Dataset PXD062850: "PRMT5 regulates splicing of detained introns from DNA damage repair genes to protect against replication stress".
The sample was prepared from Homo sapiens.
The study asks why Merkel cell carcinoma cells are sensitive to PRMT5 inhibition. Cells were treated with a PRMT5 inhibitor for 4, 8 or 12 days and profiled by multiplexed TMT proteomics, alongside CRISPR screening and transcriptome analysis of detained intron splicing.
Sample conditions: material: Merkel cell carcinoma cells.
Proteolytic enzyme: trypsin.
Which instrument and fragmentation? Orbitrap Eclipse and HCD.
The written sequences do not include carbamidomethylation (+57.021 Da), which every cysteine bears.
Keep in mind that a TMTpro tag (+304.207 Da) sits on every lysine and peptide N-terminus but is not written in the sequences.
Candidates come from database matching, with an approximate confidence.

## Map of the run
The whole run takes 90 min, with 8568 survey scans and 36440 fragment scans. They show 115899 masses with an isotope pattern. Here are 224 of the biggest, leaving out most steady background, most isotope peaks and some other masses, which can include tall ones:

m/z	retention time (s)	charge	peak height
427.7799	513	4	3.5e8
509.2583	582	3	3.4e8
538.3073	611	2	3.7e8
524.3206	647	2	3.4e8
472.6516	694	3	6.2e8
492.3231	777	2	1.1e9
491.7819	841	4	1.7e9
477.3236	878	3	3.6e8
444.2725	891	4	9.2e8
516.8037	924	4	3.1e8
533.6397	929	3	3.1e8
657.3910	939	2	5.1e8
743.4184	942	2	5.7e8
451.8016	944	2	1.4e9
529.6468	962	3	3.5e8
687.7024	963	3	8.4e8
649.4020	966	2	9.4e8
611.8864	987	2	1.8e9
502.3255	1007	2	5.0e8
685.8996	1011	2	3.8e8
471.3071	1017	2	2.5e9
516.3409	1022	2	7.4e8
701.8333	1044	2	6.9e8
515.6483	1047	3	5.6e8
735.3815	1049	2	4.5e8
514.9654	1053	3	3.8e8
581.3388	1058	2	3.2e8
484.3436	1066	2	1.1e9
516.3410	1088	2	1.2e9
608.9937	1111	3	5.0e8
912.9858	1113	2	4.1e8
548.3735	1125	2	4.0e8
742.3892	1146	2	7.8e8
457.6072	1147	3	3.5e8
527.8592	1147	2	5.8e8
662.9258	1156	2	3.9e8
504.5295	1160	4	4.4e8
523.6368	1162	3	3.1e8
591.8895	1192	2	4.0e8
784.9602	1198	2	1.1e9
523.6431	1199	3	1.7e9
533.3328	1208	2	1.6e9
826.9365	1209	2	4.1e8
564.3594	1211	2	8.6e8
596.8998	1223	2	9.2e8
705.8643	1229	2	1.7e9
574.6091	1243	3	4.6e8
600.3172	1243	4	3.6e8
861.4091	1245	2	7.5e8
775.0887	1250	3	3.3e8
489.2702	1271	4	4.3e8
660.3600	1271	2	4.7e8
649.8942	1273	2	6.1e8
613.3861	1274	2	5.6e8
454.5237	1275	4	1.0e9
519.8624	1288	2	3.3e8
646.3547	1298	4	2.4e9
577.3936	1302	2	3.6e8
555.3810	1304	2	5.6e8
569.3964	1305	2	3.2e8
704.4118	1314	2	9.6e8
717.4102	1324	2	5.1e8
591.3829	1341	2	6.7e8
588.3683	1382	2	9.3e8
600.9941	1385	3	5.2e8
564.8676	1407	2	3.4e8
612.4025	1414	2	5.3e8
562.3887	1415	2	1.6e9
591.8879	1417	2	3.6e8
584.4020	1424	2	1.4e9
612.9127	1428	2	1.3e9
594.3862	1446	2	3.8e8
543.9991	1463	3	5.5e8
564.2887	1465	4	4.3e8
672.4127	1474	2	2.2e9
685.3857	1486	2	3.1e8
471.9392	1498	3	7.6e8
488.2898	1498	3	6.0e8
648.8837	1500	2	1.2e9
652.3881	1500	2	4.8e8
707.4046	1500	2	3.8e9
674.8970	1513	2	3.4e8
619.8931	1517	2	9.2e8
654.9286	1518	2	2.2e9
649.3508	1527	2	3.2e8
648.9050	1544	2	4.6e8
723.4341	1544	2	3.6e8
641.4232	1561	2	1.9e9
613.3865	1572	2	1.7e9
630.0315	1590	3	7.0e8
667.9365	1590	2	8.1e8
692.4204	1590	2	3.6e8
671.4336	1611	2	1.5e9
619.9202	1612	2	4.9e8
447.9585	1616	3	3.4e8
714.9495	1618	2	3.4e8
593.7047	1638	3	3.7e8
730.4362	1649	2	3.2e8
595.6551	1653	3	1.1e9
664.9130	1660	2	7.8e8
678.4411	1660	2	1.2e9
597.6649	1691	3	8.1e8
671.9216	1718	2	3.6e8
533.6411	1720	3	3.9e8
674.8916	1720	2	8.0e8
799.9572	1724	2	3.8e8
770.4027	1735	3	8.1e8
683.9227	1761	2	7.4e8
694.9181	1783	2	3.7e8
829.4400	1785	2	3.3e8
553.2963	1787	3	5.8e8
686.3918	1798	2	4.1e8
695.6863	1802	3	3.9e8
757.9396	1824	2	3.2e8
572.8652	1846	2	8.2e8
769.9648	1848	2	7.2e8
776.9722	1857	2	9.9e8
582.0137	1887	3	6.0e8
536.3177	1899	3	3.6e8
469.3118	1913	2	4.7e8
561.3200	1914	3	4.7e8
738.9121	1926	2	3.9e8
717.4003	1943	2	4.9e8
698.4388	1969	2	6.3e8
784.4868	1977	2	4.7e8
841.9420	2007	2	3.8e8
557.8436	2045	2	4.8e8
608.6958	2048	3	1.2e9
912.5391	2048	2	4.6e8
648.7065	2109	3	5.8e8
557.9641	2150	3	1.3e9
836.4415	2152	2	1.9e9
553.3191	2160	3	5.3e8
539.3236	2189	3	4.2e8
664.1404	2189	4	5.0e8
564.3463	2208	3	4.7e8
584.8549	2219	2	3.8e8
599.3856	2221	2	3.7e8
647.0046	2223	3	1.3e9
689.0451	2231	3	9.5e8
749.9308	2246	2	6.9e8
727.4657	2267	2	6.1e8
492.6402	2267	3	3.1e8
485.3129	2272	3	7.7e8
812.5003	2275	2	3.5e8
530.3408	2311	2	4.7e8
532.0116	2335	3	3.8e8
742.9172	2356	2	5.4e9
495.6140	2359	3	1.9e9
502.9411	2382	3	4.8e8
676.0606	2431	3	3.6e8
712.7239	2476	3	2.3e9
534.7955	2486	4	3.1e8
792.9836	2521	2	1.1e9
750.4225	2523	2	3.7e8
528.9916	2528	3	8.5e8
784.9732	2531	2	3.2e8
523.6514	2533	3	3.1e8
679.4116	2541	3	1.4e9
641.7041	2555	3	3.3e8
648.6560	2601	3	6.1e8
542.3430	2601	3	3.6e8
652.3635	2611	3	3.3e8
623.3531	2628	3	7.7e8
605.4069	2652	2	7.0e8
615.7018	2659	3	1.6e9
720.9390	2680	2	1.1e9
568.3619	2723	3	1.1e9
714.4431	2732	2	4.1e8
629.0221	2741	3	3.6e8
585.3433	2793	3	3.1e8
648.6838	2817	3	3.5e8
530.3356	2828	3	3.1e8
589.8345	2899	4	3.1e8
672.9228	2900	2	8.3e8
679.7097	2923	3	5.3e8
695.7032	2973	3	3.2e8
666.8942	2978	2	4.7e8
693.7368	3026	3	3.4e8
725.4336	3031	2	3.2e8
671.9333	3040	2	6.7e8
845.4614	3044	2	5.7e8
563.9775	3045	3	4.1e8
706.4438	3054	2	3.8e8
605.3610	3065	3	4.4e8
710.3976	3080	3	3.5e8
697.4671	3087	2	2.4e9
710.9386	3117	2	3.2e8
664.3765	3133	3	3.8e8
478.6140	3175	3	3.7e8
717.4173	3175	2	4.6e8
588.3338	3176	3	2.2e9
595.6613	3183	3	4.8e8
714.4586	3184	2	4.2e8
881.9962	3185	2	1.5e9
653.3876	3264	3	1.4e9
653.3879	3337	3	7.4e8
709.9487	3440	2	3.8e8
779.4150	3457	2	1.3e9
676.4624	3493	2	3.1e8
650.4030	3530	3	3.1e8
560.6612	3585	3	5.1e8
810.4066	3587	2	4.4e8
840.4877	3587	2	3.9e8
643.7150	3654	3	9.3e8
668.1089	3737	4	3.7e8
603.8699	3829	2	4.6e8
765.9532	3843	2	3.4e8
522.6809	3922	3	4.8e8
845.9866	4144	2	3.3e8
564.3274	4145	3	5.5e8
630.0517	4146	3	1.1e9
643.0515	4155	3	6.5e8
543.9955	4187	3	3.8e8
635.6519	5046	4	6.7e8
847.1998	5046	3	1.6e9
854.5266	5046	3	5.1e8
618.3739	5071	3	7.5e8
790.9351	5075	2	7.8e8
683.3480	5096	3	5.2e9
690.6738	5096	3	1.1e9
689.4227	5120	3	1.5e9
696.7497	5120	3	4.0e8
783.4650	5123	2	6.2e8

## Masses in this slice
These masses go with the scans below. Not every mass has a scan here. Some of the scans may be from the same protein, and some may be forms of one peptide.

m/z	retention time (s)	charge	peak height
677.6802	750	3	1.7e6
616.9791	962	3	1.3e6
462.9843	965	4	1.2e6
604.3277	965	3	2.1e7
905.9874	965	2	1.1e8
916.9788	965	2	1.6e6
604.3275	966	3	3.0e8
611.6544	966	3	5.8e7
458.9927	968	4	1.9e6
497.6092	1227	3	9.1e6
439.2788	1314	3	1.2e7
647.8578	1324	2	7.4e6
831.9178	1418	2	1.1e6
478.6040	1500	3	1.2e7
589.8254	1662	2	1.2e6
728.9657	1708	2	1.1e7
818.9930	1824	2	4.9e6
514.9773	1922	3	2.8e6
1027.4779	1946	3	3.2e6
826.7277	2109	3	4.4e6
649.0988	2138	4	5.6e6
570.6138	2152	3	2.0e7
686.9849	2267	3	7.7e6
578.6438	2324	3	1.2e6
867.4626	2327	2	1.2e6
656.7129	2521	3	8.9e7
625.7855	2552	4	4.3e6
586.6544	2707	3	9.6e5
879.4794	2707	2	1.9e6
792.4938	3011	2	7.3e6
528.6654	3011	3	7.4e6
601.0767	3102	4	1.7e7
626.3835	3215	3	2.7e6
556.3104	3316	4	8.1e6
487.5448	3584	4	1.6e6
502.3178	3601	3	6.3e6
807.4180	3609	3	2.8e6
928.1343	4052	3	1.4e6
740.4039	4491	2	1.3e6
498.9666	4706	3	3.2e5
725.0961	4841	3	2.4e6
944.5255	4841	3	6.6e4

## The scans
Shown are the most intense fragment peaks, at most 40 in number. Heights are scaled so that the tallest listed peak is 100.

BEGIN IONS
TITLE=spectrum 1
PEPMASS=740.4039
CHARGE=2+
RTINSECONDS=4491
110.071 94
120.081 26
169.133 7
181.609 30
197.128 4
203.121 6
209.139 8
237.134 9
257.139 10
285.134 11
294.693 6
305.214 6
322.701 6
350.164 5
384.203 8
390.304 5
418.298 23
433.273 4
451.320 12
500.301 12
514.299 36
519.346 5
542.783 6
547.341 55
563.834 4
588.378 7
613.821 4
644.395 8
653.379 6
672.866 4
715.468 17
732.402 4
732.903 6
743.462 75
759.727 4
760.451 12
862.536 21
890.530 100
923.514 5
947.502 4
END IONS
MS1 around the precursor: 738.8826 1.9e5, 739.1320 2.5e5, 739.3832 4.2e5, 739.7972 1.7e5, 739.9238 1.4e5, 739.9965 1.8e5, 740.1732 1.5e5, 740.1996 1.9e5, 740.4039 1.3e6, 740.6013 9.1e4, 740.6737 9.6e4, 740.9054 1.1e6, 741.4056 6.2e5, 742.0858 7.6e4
Annotated peaks: 890.53 b5+, 110.07 imm. H, 743.46 b4+, 547.34 b2+, 514.30 b6++, 120.08 imm. F, 418.30 b1+, 862.54 a5+, 715.47 a4+, 285.13 int FH, 257.14 int FH-CO, 237.13 int HV, 384.20 int VFH, 209.14 int HV-CO, 644.40 b3+, 169.13 int PV-CO, 305.21 tag ion, 390.30 a1+, 519.35 a2+, 197.13 int PV, 563.83 b7++
Sequence: IEPVFHVMGF
Confidence: 98%

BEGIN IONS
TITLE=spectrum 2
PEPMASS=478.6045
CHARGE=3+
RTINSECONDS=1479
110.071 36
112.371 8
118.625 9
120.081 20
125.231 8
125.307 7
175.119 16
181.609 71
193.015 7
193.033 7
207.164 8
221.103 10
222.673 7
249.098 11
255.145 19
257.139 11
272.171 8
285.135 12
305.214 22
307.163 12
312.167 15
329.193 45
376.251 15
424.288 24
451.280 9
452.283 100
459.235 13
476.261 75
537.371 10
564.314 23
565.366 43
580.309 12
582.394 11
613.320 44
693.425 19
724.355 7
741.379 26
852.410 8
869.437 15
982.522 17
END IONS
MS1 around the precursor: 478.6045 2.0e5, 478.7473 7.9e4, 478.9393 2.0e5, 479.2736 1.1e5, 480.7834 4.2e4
Annotated peaks: 452.28 b1+, 476.26 y4+, 329.19 y3+, 613.32 y5+, 565.37 b2+, 110.07 imm. H, 741.38 y6+, 424.29 a1+, 305.21 tag ion, 120.08 imm. F, 693.43 b3+, 255.15 y2-NH3+, 982.52 y8+, 175.12 y1+, 869.44 y7+, 312.17 y3-NH3+, 459.24 y4-NH3+, 307.16 y5++, 285.14 int HF, 257.14 int HF-CO, 537.37 a2+, 852.41 y7-NH3+, 272.17 y2+, 724.36 y6-NH3+
Sequence: FLQQHFGPR
Confidence: 99%

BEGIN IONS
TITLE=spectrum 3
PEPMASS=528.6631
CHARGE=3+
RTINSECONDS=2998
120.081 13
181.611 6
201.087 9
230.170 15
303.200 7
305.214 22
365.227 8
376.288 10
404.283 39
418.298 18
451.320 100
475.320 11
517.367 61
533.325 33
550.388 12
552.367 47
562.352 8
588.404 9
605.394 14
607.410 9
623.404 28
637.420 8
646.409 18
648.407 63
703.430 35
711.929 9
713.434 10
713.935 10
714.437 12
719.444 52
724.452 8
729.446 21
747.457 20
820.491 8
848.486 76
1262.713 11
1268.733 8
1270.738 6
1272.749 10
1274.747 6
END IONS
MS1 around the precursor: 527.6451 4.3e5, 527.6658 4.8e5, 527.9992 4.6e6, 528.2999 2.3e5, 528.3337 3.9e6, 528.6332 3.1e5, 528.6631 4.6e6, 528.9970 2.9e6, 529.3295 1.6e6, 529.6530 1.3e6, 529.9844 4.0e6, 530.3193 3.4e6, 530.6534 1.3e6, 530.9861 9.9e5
Annotated peaks: 451.32 y1+, 848.49 b5+, 648.41 b3+, 517.37 b2+, 719.44 b4+, 552.37 y2+, 404.28 b1+, 623.40 y3+, 305.21 tag ion, 605.39 y3-H2O+, 376.29 a1+, 201.09 int AE, 820.49 a5+, 303.20 y3-H2O++
Sequence: VIMAELATK
Confidence: 99%

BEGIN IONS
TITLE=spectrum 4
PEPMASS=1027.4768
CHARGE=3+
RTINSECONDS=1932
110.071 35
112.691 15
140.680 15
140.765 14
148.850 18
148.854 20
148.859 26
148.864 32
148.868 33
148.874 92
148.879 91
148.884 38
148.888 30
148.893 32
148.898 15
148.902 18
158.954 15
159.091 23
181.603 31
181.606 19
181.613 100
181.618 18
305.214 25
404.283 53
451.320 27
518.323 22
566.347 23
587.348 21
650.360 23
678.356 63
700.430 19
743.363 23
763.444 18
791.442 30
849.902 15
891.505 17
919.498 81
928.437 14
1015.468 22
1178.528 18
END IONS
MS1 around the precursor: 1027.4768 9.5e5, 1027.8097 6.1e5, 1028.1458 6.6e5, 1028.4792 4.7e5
Annotated peaks: 919.50 b5+, 678.36 b3+, 404.28 b1+, 110.07 imm. H, 791.44 b4+, 451.32 y1+, 305.21 tag ion, 650.36 a3+, 159.09 imm. W, 566.35 y2+, 743.36 b9++, 518.32 b2+, 1015.47 y6+, 1178.53 y7+, 763.44 a4+, 891.51 a5+, 928.44 y5+
Sequence: VNCIQWHQDSGCLYSCSDDK
Confidence: 99%

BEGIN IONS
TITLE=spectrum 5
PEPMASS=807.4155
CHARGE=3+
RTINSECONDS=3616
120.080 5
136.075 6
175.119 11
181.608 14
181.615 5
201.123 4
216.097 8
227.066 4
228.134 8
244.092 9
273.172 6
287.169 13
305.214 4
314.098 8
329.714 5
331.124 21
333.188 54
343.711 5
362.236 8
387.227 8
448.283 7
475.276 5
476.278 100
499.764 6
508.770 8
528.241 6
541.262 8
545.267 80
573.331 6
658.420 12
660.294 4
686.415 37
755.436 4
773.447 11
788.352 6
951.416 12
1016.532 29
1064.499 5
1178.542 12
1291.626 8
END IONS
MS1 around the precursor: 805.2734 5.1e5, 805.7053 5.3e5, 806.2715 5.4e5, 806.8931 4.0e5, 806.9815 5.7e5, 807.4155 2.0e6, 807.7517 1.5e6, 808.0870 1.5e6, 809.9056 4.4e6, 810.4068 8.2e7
Annotated peaks: 476.28 b2+, 545.27 y5+, 333.19 y3+, 686.42 b4+, 1016.53 b7+, 331.12 int SQD, 658.42 a4+, 951.42 y8+, 1178.54 y10+, 175.12 y1+, 773.45 b5+, 244.09 int QD, 216.10 y4-NH3++, 228.13 int LN, 541.26 int PLSQD, 1291.63 y11+, 362.24 b1+, 448.28 a2+, 788.35 y7+, 528.24 y5-NH3+, 573.33 b3+, 136.08 imm. Y, 1064.50 y9+, 660.29 y6+, 755.44 b5-H2O+, 305.21 tag ion, 201.12 int LS
Sequence: GNPLSQDILNLYQDPDGTR
Confidence: 99%

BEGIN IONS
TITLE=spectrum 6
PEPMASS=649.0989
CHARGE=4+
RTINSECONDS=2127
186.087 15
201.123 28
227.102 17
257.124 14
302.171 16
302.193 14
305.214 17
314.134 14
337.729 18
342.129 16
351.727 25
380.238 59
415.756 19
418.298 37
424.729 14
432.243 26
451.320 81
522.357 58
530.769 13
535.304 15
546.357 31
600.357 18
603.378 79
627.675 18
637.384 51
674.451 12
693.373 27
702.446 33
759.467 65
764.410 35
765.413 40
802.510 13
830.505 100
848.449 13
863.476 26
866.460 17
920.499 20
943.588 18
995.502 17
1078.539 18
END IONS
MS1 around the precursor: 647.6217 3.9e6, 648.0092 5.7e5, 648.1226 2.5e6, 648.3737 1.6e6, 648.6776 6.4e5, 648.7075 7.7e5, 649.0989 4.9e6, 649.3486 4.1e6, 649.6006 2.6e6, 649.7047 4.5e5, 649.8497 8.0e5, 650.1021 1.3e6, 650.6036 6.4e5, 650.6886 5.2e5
Annotated peaks: 830.51 b6+, 451.32 y1+, 603.38 b3+, 759.47 b5+, 522.36 y2+, 637.38 y3+, 418.30 b1+, 702.45 b4+, 546.36 b2+, 863.48 y5+, 432.24 y5++, 920.50 y6+, 943.59 b7+, 227.10 int PE, 305.21 tag ion, 342.13 int PED, 186.09 int QG, 257.12 int GQA, 802.51 a6+, 674.45 a4+
Sequence: LQGVGALGQAASDNSGPEDAK
Confidence: 99%

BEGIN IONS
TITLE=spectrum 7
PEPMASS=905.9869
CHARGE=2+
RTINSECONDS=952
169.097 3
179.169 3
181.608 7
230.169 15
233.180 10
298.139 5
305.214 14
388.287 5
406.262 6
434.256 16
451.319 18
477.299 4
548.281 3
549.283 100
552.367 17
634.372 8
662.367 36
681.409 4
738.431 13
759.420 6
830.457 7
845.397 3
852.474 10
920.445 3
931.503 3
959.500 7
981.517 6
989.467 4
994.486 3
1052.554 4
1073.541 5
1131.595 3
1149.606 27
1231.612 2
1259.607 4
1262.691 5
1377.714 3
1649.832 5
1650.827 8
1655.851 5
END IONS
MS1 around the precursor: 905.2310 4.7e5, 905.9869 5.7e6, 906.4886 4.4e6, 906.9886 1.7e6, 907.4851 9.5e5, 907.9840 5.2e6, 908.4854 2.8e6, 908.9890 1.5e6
Annotated peaks: 549.28 b2+, 662.37 b3+, 1149.61 y8+, 451.32 y1+, 552.37 y2+, 434.26 b1+, 305.21 tag ion, 738.43 y4+, 852.47 y5+, 634.37 a3+, 959.50 b6+, 830.46 b5+, 981.52 y6+, 406.26 a1+, 759.42 b4+, 1262.69 y9+, 298.14 int PAE, 1073.54 b7+, 1259.61 b9+, 1052.55 y7+, 681.41 y3+, 931.50 a6+, 169.10 int PA, 1377.71 y10+, 1131.60 y8-H2O+, 1231.61 a9+
Sequence: EDLPAENGETK
Confidence: 99%

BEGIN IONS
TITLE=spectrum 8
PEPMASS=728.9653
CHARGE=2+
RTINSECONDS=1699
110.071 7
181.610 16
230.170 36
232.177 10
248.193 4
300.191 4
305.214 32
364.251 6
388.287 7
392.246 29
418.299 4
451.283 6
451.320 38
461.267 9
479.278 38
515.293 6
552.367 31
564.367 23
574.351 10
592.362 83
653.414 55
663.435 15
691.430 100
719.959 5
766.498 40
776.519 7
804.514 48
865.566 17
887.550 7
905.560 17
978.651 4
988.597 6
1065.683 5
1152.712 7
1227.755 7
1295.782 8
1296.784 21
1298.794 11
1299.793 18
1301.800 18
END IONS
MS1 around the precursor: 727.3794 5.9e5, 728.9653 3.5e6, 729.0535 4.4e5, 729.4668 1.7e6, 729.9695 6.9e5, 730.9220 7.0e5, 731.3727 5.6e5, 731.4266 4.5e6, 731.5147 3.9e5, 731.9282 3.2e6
Annotated peaks: 691.43 b4+, 592.36 b3+, 653.41 y3+, 804.51 b5+, 766.50 y4+, 451.32 y1+, 479.28 b2+, 305.21 tag ion, 552.37 y2+, 392.25 b1+, 564.37 a3+, 905.56 b6+, 865.57 y5+, 663.44 a4+, 574.35 b3-H2O+, 461.27 b2-H2O+, 887.55 b6-H2O+, 776.52 a5+, 451.28 a2+, 364.25 a1+, 988.60 b7-H2O+, 1065.68 y7+, 719.96 p-H2O++, 978.65 y6+, 300.19 int SLV
Sequence: SSLVITTK
Confidence: 99%

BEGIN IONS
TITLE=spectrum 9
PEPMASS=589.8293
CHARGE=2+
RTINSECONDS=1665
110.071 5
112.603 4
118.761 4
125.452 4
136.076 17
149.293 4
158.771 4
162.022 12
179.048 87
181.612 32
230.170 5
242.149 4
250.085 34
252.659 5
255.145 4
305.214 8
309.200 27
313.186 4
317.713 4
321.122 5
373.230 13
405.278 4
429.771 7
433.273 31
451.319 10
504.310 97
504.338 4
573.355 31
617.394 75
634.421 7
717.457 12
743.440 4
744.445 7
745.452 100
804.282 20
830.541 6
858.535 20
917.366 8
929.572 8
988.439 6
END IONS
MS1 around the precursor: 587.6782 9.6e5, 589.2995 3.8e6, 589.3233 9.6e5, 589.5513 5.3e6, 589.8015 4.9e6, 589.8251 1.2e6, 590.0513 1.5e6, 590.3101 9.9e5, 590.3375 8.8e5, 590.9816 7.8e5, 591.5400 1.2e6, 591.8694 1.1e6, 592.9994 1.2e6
Annotated peaks: 745.45 b4+, 504.31 b2+, 179.05 y1+, 617.39 b3+, 250.09 y2+, 433.27 b1+, 858.54 b5+, 717.46 a4+, 305.21 tag ion, 929.57 b6+, 830.54 a5+, 321.12 y3+, 405.28 a1+, 313.19 int ALQ, 242.15 int LQ
Sequence: QALQLAAC
Confidence: 99%

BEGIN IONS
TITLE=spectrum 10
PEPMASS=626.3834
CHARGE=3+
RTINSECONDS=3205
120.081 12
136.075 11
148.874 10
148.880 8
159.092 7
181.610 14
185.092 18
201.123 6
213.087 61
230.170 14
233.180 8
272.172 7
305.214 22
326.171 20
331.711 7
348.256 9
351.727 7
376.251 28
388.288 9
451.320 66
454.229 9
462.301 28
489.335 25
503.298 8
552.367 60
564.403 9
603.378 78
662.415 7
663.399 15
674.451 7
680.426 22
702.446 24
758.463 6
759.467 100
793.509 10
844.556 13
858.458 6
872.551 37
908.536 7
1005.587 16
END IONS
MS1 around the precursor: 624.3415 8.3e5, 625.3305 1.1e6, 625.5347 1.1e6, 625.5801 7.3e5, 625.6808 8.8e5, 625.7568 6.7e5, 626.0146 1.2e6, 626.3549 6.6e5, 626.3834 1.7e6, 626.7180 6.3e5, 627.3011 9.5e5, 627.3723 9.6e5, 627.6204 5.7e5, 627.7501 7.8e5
Annotated peaks: 759.47 b5+, 603.38 b3+, 451.32 y1+, 213.09 int PD, 552.37 y2+, 872.55 b6+, 376.25 b1+, 489.34 b2+, 702.45 b4+, 305.21 tag ion, 680.43 y3+, 326.17 int LPD, 185.09 int PD-CO, 1005.59 y6+, 663.40 y3-NH3+, 844.56 a6+, 793.51 y4+, 348.26 a1+, 454.23 int PDLQ, 503.30 y6++, 662.42 y3-H2O+, 674.45 a4+, 908.54 y5+, 331.71 y3-H2O++
Sequence: ALNVGLPDLQTK
Confidence: 99%

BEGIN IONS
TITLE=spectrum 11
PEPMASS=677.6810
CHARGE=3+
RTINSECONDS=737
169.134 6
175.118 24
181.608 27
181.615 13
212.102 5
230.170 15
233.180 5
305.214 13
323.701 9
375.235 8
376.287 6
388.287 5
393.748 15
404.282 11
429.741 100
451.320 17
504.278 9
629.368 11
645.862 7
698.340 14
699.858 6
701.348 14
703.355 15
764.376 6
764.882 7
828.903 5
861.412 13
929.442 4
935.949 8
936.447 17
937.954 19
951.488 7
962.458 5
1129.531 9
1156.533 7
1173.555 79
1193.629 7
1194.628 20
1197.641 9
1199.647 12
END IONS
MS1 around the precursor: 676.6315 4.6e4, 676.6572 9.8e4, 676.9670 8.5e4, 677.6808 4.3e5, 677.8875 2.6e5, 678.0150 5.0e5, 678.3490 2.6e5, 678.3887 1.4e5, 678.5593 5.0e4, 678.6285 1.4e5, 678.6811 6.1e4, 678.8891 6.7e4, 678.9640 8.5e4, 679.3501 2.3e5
Annotated peaks: 429.74 b5++, 1173.56 y10+, 175.12 y1+, 861.41 y7+, 305.21 tag ion, 629.37 b3-NH3+, 504.28 y4+, 323.70 b3++, 375.24 y3+, 1156.53 y10-NH3+, 699.86 b10++, 212.10 int PN, 962.46 y8+, 828.90 b12++
Sequence: ANRPDPNTPMEETVR
Confidence: 99%

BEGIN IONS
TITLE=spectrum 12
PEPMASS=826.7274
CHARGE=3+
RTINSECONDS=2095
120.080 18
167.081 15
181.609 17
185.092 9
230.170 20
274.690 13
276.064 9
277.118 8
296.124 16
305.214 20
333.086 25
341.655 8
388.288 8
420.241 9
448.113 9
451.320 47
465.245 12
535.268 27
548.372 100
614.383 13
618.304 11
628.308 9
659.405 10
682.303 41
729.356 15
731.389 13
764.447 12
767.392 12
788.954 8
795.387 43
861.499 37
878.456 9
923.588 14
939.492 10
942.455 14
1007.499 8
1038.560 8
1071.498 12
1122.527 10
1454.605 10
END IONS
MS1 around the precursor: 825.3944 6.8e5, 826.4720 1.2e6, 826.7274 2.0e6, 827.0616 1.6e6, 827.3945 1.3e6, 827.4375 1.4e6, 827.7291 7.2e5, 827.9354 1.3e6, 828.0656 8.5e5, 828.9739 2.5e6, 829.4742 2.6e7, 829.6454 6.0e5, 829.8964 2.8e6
Annotated peaks: 548.37 y2+, 451.32 y1+, 795.39 b4+, 682.30 b3+, 861.50 y5+, 535.27 b2+, 333.09 int DCG, 305.21 tag ion, 120.08 imm. F, 167.08 int PS-H2O, 942.46 b5+, 731.39 b4-CH4SO+, 274.69 y2++, 767.39 a4+, 1071.50 b6+, 764.45 y4+, 618.30 b3-CH4SO+, 1454.61 b10-CH4SO+, 1122.53 b7-CH4SO+, 659.41 y3-H2O+, 185.09 int PS, 420.24 b1+, 878.46 b5-CH4SO+, 276.06 int DC, 448.11 int DCGD, 1007.50 b6-CH4SO+, 277.12 int FE
Sequence: DDM[+15.9949]IFEDCGDVPSEPK
Confidence: 99%

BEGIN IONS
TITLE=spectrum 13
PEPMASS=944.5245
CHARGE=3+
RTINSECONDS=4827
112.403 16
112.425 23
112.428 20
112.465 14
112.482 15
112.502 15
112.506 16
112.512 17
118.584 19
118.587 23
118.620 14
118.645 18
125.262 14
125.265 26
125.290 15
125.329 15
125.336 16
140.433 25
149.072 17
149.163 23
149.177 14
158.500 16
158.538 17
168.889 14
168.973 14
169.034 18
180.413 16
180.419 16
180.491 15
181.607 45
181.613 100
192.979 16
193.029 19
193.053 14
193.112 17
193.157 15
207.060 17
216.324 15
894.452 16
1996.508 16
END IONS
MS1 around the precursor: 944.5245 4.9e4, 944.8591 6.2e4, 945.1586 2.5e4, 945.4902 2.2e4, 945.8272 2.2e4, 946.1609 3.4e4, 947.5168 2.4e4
Annotated peaks: none
Sequence: unknown

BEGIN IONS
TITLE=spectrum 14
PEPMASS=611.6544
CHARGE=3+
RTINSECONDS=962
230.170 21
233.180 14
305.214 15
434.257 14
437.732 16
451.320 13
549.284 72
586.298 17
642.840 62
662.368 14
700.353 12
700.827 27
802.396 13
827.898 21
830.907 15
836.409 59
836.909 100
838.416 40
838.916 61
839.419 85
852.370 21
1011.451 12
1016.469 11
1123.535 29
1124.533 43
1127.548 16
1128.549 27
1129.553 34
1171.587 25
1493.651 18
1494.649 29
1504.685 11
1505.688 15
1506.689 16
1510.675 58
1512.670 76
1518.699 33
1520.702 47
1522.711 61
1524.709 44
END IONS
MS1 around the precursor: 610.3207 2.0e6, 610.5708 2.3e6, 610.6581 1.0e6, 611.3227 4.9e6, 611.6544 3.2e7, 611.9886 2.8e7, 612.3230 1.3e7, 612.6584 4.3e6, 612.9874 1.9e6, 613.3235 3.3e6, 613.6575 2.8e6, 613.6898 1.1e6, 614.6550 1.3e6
Against scan 7, the neutral mass is about 21.98 Da heavier. Recurring here: scan 7's b1+, b2+, b3+ and y1+. Moved by the same mass: scan 7's y8+ to 1171.59.
Annotated peaks: 549.28 b2+, 642.84 y9++, 1171.59 y8+, 586.30 y8++, 437.73 y5++, 305.21 tag ion, 434.26 b1+, 662.37 b3+, 451.32 y1+, 700.35 y10++
Sequence: EDLPAENGETK + a sodium ion in place of a proton (+21.982 Da) (site open)
Confidence: 90%

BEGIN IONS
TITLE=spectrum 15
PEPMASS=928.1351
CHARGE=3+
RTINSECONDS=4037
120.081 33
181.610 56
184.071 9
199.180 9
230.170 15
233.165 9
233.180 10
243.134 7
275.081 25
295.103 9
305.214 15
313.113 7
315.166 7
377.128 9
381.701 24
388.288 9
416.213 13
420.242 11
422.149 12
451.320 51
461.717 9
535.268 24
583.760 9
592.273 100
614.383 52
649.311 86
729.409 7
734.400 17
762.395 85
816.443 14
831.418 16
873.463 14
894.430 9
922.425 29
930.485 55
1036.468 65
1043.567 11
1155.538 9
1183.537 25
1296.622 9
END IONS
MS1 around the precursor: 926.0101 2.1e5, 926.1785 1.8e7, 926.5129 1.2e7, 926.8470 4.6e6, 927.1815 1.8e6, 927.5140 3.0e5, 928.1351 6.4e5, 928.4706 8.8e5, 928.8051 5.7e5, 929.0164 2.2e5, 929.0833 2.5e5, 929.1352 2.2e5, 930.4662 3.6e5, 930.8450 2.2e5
Annotated peaks: 649.31 b3+, 762.40 b4+, 1036.47 b6+, 930.49 y6+, 614.38 y2+, 451.32 y1+, 120.08 imm. F, 922.43 b5+, 275.08 int CN, 1183.54 b7+, 535.27 b2+, 734.40 a4+, 305.21 tag ion, 873.46 y5+, 816.44 y4+, 422.15 int CNF, 1043.57 y7+, 420.24 b1+, 1155.54 a7+, 894.43 a5+, 1296.62 b8+, 315.17 int GGSL, 243.13 int LE, 729.41 y3+
Sequence: DDNICNFLEGGSLIGGSDYK
Confidence: 99%

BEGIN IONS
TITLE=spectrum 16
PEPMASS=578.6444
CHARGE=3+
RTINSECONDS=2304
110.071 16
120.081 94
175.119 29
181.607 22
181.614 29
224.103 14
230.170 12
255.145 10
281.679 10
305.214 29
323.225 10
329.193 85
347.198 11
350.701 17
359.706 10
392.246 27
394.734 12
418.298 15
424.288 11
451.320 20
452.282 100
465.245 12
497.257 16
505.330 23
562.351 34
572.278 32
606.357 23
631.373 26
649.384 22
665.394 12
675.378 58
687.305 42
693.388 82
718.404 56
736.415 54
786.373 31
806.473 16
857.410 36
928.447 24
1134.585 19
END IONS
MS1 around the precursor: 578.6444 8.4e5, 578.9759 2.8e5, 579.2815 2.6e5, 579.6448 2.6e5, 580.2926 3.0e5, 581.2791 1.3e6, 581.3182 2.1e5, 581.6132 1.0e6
Annotated peaks: 452.28 b1+, 120.08 imm. F, 329.19 y3+, 693.39 b4+, 675.38 b4-H2O+, 687.31 y6+, 857.41 y8+, 572.28 y5+, 786.37 y7+, 305.21 tag ion, 175.12 y1+, 928.45 y9+, 606.36 b3+, 806.47 b5+, 665.39 a4+, 424.29 a1+, 255.15 y2-NH3+
Sequence: FPGSLAAVDQDGPR
Confidence: 99%

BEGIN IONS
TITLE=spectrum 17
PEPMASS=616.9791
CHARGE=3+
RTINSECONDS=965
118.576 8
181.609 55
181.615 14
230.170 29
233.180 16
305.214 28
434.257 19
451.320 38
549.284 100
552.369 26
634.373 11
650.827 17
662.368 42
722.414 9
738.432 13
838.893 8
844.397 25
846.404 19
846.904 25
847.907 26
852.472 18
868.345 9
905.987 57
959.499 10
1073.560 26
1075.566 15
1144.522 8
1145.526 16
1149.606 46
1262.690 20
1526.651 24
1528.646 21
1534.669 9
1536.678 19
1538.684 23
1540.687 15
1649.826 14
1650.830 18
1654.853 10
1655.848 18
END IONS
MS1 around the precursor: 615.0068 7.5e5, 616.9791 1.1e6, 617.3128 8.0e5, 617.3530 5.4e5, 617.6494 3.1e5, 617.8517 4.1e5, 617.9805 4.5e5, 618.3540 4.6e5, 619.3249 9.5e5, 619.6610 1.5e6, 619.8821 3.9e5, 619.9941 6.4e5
Compared with scan 7, the neutral mass is about 37.96 Da heavier. Recurring here: that scan's b1+, b2+, b3+, y1+, y2+, y4+ and y5+.
Annotated peaks: 549.28 b2+, 662.37 b3+, 451.32 y1+, 305.21 tag ion, 552.37 y2+, 434.26 b1+, 852.47 y5+, 650.83 y9++, 738.43 y4+, 634.37 a3+
Sequence: EDLPAENGETK with a potassium ion in place of a proton (+37.956 Da); the site is not settled
Confidence: 90%

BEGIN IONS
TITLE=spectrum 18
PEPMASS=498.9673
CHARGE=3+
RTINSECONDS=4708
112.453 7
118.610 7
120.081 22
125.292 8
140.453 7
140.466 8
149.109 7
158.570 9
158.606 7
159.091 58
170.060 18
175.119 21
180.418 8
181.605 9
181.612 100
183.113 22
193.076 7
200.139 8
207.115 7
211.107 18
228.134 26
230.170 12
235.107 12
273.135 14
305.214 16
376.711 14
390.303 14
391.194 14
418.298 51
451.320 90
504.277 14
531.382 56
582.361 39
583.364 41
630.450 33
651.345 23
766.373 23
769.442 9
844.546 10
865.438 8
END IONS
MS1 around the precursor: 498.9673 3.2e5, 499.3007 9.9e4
Annotated peaks: 531.38 b2+, 418.30 b1+, 630.45 b3+, 766.37 y6+, 651.35 y5+, 120.08 imm. F, 175.12 y1+, 305.21 tag ion, 391.19 y3+, 390.30 a1+, 504.28 y4+, 844.55 b5+, 865.44 y7+
Sequence: ILVVDFLTDR
Confidence: 99%

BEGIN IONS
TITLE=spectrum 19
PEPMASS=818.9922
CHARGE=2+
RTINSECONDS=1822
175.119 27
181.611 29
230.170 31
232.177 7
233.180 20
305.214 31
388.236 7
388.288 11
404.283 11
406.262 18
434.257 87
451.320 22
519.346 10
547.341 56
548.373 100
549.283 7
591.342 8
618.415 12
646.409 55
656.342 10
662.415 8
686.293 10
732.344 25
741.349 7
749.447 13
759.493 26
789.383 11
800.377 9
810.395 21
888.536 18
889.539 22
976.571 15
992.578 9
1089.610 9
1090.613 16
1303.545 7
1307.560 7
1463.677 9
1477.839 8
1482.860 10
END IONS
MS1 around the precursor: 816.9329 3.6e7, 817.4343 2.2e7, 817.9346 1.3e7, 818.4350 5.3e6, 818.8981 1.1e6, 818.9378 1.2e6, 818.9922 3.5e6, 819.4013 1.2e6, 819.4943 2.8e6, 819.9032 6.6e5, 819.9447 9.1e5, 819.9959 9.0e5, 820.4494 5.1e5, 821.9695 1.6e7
Annotated peaks: 548.37 y2+, 434.26 b1+, 547.34 b2+, 646.41 b3+, 305.21 tag ion, 759.49 b4+, 451.32 y1+, 888.54 b5+, 406.26 a1+, 749.45 y4+, 618.42 a3+, 519.35 a2+, 1089.61 b7+, 662.42 y3+
Sequence: ELVLESNPK
Confidence: 99%

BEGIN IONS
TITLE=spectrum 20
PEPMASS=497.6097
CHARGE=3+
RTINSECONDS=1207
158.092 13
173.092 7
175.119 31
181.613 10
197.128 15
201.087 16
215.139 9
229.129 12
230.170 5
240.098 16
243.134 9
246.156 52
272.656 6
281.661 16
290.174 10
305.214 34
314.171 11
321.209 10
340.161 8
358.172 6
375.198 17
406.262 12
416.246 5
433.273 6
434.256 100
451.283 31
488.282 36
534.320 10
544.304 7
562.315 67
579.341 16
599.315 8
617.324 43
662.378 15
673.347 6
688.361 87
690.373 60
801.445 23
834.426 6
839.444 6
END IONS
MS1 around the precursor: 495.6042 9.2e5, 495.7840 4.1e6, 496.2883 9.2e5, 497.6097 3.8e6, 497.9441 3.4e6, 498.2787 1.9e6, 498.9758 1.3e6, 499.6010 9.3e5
Annotated peaks: 434.26 b1+, 688.36 y6+, 562.32 b2+, 690.37 b3+, 246.16 y2+, 617.32 y5+, 488.28 y4+, 305.21 tag ion, 175.12 y1+, 801.45 y7+, 375.20 y3+, 201.09 int AE, 662.38 a3+, 158.09 y1-NH3+, 406.26 a1+, 229.13 y2-NH3+, 314.17 int LAE, 534.32 a2+, 215.14 int EI-CO, 243.13 int EI, 599.32 y5-H2O+, 544.30 b2-H2O+, 173.09 int AE-CO, 358.17 y3-NH3+, 673.35 b3-NH3+
Sequence: EQQLAEIEAR
Confidence: 99%

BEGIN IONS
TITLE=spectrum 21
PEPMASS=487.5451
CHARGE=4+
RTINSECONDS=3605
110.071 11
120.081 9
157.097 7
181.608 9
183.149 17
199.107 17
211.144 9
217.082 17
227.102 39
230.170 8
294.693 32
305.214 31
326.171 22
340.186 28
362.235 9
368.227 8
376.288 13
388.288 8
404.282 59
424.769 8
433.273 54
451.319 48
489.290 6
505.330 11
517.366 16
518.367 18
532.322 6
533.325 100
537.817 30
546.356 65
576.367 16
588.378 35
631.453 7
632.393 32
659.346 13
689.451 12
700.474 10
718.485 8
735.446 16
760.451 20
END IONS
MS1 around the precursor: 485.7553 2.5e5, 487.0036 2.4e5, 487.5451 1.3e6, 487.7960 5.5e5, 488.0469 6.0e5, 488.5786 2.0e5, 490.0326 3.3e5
Annotated peaks: 533.33 b2+, 404.28 b1+, 451.32 y1+, 227.10 int PE, 588.38 y2+, 632.39 b3+, 294.69 y2++, 305.21 tag ion, 537.82 y6++, 340.19 int LPE, 760.45 b4+, 199.11 int PE-CO, 183.15 int LP-CO, 735.45 y3+, 376.29 a1+, 110.07 imm. H, 505.33 a2+, 211.14 int LP, 120.08 imm. F, 368.23 y3++, 424.77 y4++, 489.29 y5++
Sequence: VEVQLPELFHK
Confidence: 99%

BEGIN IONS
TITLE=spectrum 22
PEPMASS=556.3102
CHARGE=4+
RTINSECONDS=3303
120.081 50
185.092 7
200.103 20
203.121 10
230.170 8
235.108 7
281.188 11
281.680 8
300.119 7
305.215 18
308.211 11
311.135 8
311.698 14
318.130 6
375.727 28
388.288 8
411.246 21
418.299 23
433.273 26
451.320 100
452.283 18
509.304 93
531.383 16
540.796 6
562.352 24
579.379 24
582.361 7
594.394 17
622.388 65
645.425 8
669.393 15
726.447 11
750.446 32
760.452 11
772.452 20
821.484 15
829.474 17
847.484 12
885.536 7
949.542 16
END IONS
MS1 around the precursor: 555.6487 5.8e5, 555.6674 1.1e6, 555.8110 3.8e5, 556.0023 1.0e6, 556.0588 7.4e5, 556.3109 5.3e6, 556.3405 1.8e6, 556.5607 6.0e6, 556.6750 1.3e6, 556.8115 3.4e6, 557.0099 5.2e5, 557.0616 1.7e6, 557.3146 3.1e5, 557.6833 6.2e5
Annotated peaks: 451.32 y1+, 509.30 b2+, 622.39 b3+, 120.08 imm. F, 750.45 b4+, 562.35 y2-NH3+, 579.38 y2+, 200.10 int QA, 305.22 tag ion, 452.28 b1+, 594.39 a3+, 949.54 b6+, 821.48 b5+, 726.45 y3+, 281.68 y2-NH3++, 300.12 int TTD-H2O, 318.13 int TTD
Sequence: FGIQAQMVTTDFQK
Confidence: 99%

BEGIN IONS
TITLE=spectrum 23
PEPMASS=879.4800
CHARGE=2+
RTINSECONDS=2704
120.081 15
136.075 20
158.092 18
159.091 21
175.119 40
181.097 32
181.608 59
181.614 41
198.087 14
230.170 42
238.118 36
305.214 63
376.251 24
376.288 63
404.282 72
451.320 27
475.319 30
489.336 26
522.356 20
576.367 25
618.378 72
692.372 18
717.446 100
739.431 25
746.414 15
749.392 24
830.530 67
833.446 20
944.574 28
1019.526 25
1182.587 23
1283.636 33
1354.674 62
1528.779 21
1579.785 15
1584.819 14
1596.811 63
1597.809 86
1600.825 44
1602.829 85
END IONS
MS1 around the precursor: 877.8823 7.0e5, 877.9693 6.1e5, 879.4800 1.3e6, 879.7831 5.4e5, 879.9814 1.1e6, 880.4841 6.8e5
Annotated peaks: 404.28 b1+, 305.21 tag ion, 376.29 a1+, 1354.67 y13+, 175.12 y1+, 1283.64 y12+, 475.32 b2+, 576.37 b3+, 739.43 b4+, 1019.53 y10+, 1182.59 y11+, 159.09 imm. W, 833.45 y9+, 136.08 imm. Y, 158.09 y1-NH3+, 746.41 y8+
Sequence: VATYWSGVGLTGSR
Confidence: 99%

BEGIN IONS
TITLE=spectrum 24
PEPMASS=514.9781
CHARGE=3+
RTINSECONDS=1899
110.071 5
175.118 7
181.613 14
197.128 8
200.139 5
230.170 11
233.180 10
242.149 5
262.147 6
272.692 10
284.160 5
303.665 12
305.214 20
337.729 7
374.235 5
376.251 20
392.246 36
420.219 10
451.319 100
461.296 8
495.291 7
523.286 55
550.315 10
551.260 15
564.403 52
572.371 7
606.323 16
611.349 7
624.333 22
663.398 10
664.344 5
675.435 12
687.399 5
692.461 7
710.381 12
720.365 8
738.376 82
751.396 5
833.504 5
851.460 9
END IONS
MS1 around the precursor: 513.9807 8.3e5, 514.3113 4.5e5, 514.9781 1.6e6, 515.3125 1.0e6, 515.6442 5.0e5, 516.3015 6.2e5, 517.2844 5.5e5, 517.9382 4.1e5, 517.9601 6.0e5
Annotated peaks: 451.32 y1+, 738.38 b4+, 523.29 b2+, 564.40 y2+, 392.25 b1+, 624.33 b3+, 305.21 tag ion, 606.32 b3-H2O+, 710.38 a4+, 675.44 y3-NH3+, 851.46 b5+, 720.37 b4-H2O+, 692.46 y3+, 495.29 a2+, 242.15 int LQ
Sequence: SMTNLQIK
Confidence: 99%

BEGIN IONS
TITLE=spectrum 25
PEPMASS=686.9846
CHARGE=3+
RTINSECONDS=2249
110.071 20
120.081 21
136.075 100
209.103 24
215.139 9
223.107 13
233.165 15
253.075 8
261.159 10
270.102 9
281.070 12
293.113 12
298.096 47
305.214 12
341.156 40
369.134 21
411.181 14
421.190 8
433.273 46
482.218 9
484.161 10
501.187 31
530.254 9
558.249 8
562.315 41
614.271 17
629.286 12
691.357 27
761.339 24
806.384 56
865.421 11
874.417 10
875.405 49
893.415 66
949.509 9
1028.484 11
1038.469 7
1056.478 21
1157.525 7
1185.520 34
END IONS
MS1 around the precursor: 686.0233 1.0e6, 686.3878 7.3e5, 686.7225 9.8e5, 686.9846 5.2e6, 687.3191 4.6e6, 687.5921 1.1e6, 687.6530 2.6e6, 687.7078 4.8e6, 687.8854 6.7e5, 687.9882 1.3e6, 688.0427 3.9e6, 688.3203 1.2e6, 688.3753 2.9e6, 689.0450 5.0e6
Annotated peaks: 136.08 imm. Y, 893.42 b5+, 806.38 b4+, 875.41 b5-H2O+, 298.10 int CH, 433.27 b1+, 562.32 b2+, 341.16 y3+, 1185.52 b7+, 501.19 y4+, 691.36 b3+, 209.10 int HA, 761.34 y6+, 120.08 imm. F, 369.13 int CHA, 1056.48 b6+, 110.07 imm. H, 614.27 y5+, 233.17 int IF-CO, 411.18 int ICH, 305.21 tag ion, 293.11 int YE, 1028.48 a6+, 865.42 a5+, 874.42 y7+, 484.16 y4-NH3+, 261.16 int IF, 270.10 int CH-CO, 482.22 int ICHA, 421.19 int FIC, 558.25 int FICH, 1038.47 b6-H2O+, 1157.53 a7+
Sequence: QEEDSYEIFICHAN
Confidence: 99%

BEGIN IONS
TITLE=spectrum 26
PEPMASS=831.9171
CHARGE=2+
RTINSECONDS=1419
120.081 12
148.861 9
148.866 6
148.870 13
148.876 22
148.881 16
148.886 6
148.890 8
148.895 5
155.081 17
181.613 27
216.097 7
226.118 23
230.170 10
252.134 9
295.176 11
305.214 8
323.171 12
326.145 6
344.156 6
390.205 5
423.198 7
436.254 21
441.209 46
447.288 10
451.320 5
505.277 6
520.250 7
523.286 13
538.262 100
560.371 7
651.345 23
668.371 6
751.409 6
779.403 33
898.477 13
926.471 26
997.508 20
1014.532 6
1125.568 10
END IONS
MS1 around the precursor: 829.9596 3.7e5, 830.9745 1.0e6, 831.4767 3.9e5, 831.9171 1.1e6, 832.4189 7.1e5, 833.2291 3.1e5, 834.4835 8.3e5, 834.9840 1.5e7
Annotated peaks: none
Sequence: unknown

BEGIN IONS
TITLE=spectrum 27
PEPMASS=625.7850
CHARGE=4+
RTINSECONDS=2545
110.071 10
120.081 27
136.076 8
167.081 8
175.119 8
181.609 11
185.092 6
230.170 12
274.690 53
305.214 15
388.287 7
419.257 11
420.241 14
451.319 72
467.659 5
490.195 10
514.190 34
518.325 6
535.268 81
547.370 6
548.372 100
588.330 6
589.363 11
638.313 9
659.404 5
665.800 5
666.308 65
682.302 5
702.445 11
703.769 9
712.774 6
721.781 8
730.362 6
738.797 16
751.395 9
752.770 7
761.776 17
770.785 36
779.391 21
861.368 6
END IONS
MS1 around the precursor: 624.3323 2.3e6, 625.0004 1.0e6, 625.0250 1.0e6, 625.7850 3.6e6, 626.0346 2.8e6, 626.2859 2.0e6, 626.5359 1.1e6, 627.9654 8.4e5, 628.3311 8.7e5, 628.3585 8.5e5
Annotated peaks: 548.37 y2+, 535.27 b2+, 451.32 y1+, 666.31 b3+, 274.69 y2++, 120.08 imm. F, 779.39 b4+, 305.21 tag ion, 420.24 b1+, 751.40 a4+, 638.31 a3+, 167.08 int PS-H2O, 185.09 int PS, 861.37 y12++, 659.40 y3-H2O+, 665.80 y9++
Sequence: DDMIFEDCGDVPSEPK with a calcium ion in place of two protons (+37.947 Da); the site is not settled
Confidence: 40%

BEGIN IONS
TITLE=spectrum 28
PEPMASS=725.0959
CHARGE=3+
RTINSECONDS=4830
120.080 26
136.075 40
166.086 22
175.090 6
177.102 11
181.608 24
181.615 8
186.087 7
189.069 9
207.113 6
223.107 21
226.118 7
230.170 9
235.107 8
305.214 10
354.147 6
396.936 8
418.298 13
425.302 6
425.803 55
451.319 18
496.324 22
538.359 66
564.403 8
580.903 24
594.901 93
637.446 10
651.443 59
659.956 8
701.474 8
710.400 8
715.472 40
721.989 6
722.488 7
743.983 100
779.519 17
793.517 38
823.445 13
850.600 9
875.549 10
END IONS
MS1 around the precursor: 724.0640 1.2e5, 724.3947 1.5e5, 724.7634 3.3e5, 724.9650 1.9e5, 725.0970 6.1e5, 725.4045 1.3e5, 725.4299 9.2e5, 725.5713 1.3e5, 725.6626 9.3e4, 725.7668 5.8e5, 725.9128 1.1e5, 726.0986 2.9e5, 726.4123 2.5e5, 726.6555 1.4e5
Annotated peaks: 743.98 b8++, 594.90 b5++, 538.36 b4++, 651.44 b6++, 425.80 b2++, 136.08 imm. Y, 715.47 b7++, 793.52 b9++, 120.08 imm. F, 166.09 y1+, 223.11 y2+, 418.30 b1+, 305.21 tag ion, 850.60 b2+, 189.07 int MG, 235.11 int YA, 226.12 int PQ, 186.09 int QG, 354.15 y3+, 207.11 int YA-CO
Sequence: LKPQLLQGVYAMGF
Confidence: 99%

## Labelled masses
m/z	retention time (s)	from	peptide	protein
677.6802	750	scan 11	ANRPDPNTPMEETVR	KCNAB2
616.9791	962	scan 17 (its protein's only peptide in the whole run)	EDLPAENGETK plus a potassium ion in place of a proton (+37.956 Da), site not determined	HMGN1 (rests on one peptide)
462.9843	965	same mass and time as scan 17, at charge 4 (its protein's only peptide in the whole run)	EDLPAENGETK + a potassium ion in place of a proton (+37.956 Da) (site open)	HMGN1 (rests on one peptide)
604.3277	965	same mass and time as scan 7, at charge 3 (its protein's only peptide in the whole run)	EDLPAENGETK	HMGN1 (rests on one peptide)
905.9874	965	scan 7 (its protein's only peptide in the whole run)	EDLPAENGETK	HMGN1 (rests on one peptide)
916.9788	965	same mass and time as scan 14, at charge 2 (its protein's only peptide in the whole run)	EDLPAENGETK with a sodium ion in place of a proton (+21.982 Da) (unlocalised)	HMGN1 (rests on one peptide)
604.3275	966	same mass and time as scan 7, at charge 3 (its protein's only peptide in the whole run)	EDLPAENGETK	HMGN1 (rests on one peptide)
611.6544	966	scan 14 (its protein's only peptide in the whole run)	EDLPAENGETK with a sodium ion in place of a proton (+21.982 Da) (unlocalised)	HMGN1 (rests on one peptide)
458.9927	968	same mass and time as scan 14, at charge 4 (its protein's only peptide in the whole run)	EDLPAENGETK, carrying a sodium ion in place of a proton (+21.982 Da) at an undetermined site	HMGN1 (rests on one peptide)
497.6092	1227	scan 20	EQQLAEIEAR	NOMO2 (or a close relative)
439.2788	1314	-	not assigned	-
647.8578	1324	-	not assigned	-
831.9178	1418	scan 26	not assigned	-
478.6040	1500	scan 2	FLQQHFGPR	PCYOX1L
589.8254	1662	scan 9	QALQLAAC	PGAM5
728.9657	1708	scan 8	SSLVITTK	KCNAB2 (or a close relative)
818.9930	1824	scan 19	ELVLESNPK	ERCC4
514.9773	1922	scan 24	SMTNLQIK	DDX19A
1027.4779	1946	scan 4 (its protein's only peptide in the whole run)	VNCIQWHQDSGCLYSCSDDK	WDR43 (rests on one peptide)
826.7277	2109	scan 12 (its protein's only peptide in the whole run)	DDM[+15.9949]IFEDCGDVPSEPK	ATP1B1 (rests on one peptide)
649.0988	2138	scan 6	LQGVGALGQAASDNSGPEDAK	NOMO2 (or a close relative)
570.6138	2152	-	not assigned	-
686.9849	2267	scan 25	QEEDSYEIFICHAN	PGAM5
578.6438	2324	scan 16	FPGSLAAVDQDGPR	NUDT14
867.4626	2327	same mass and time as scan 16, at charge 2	FPGSLAAVDQDGPR	NUDT14
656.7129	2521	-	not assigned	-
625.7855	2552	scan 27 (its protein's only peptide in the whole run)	DDMIFEDCGDVPSEPK plus a calcium ion in place of two protons (+37.947 Da), site not determined (only a guess)	ATP1B1, if the peptide is right (rests on one peptide)
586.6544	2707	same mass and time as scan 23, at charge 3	VATYWSGVGLTGSR	NUDT14
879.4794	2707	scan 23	VATYWSGVGLTGSR	NUDT14
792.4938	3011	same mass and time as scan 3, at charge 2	VIMAELATK	NMNAT1
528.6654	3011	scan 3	VIMAELATK	NMNAT1
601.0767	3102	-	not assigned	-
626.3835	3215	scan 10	ALNVGLPDLQTK	TNRC6B
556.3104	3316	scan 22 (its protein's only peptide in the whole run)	FGIQAQMVTTDFQK	PSMB3 (rests on one peptide)
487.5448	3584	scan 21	VEVQLPELFHK	KCNAB2
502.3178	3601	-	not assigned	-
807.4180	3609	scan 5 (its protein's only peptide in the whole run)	GNPLSQDILNLYQDPDGTR	CNOT6L (rests on one peptide)
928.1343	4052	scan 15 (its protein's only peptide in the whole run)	DDNICNFLEGGSLIGGSDYK	AP3S2 (or a close relative) (rests on one peptide)
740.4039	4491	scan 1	IEPVFHVMGF	NOMO2 (or a close relative)
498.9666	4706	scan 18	ILVVDFLTDR	ERCC4
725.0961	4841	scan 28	LKPQLLQGVYAMGF	DDX19A (or a close relative)
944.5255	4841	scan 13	not assigned	-

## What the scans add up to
- Scans 1, 6 and 20: 3 peptides of BOS complex subunit NOMO2 (NOMO2, Q5JPE7). These scans cover residues 320-329, 708-717 and 1191-1211 of its 1267 residues. Each could also come from a close relative.
- Scans 8, 11 and 21: 3 peptides of Voltage-gated potassium channel subunit beta-2 (KCNAB2, Q13303). These scans cover residues 111-118, 157-171 and 225-235 of its 367 residues. 1 of the peptides could also come from a close relative.
- Scans 9 and 25: 2 peptides of Serine/threonine-protein phosphatase PGAM5, mitochondrial (PGAM5, Q96HS1). These scans cover residues 5-12 and 219-232 of its 289 residues.
- Scans 16 and 23: 2 peptides of Uridine diphosphate glucose pyrophosphatase NUDT14 (NUDT14, O95848). These scans cover residues 74-87 and 139-152 of its 222 residues.
- Scans 18 and 19: 2 peptides of DNA repair endonuclease XPF (ERCC4, Q92889). These scans cover residues 113-122 and 372-380 of its 916 residues.
- Scans 24 and 28: 2 peptides of ATP-dependent RNA helicase DDX19A (DDX19A, Q9NUU7). These scans cover residues 19-26 and 98-111 of its 478 residues. 1 of the peptides could also come from a close relative.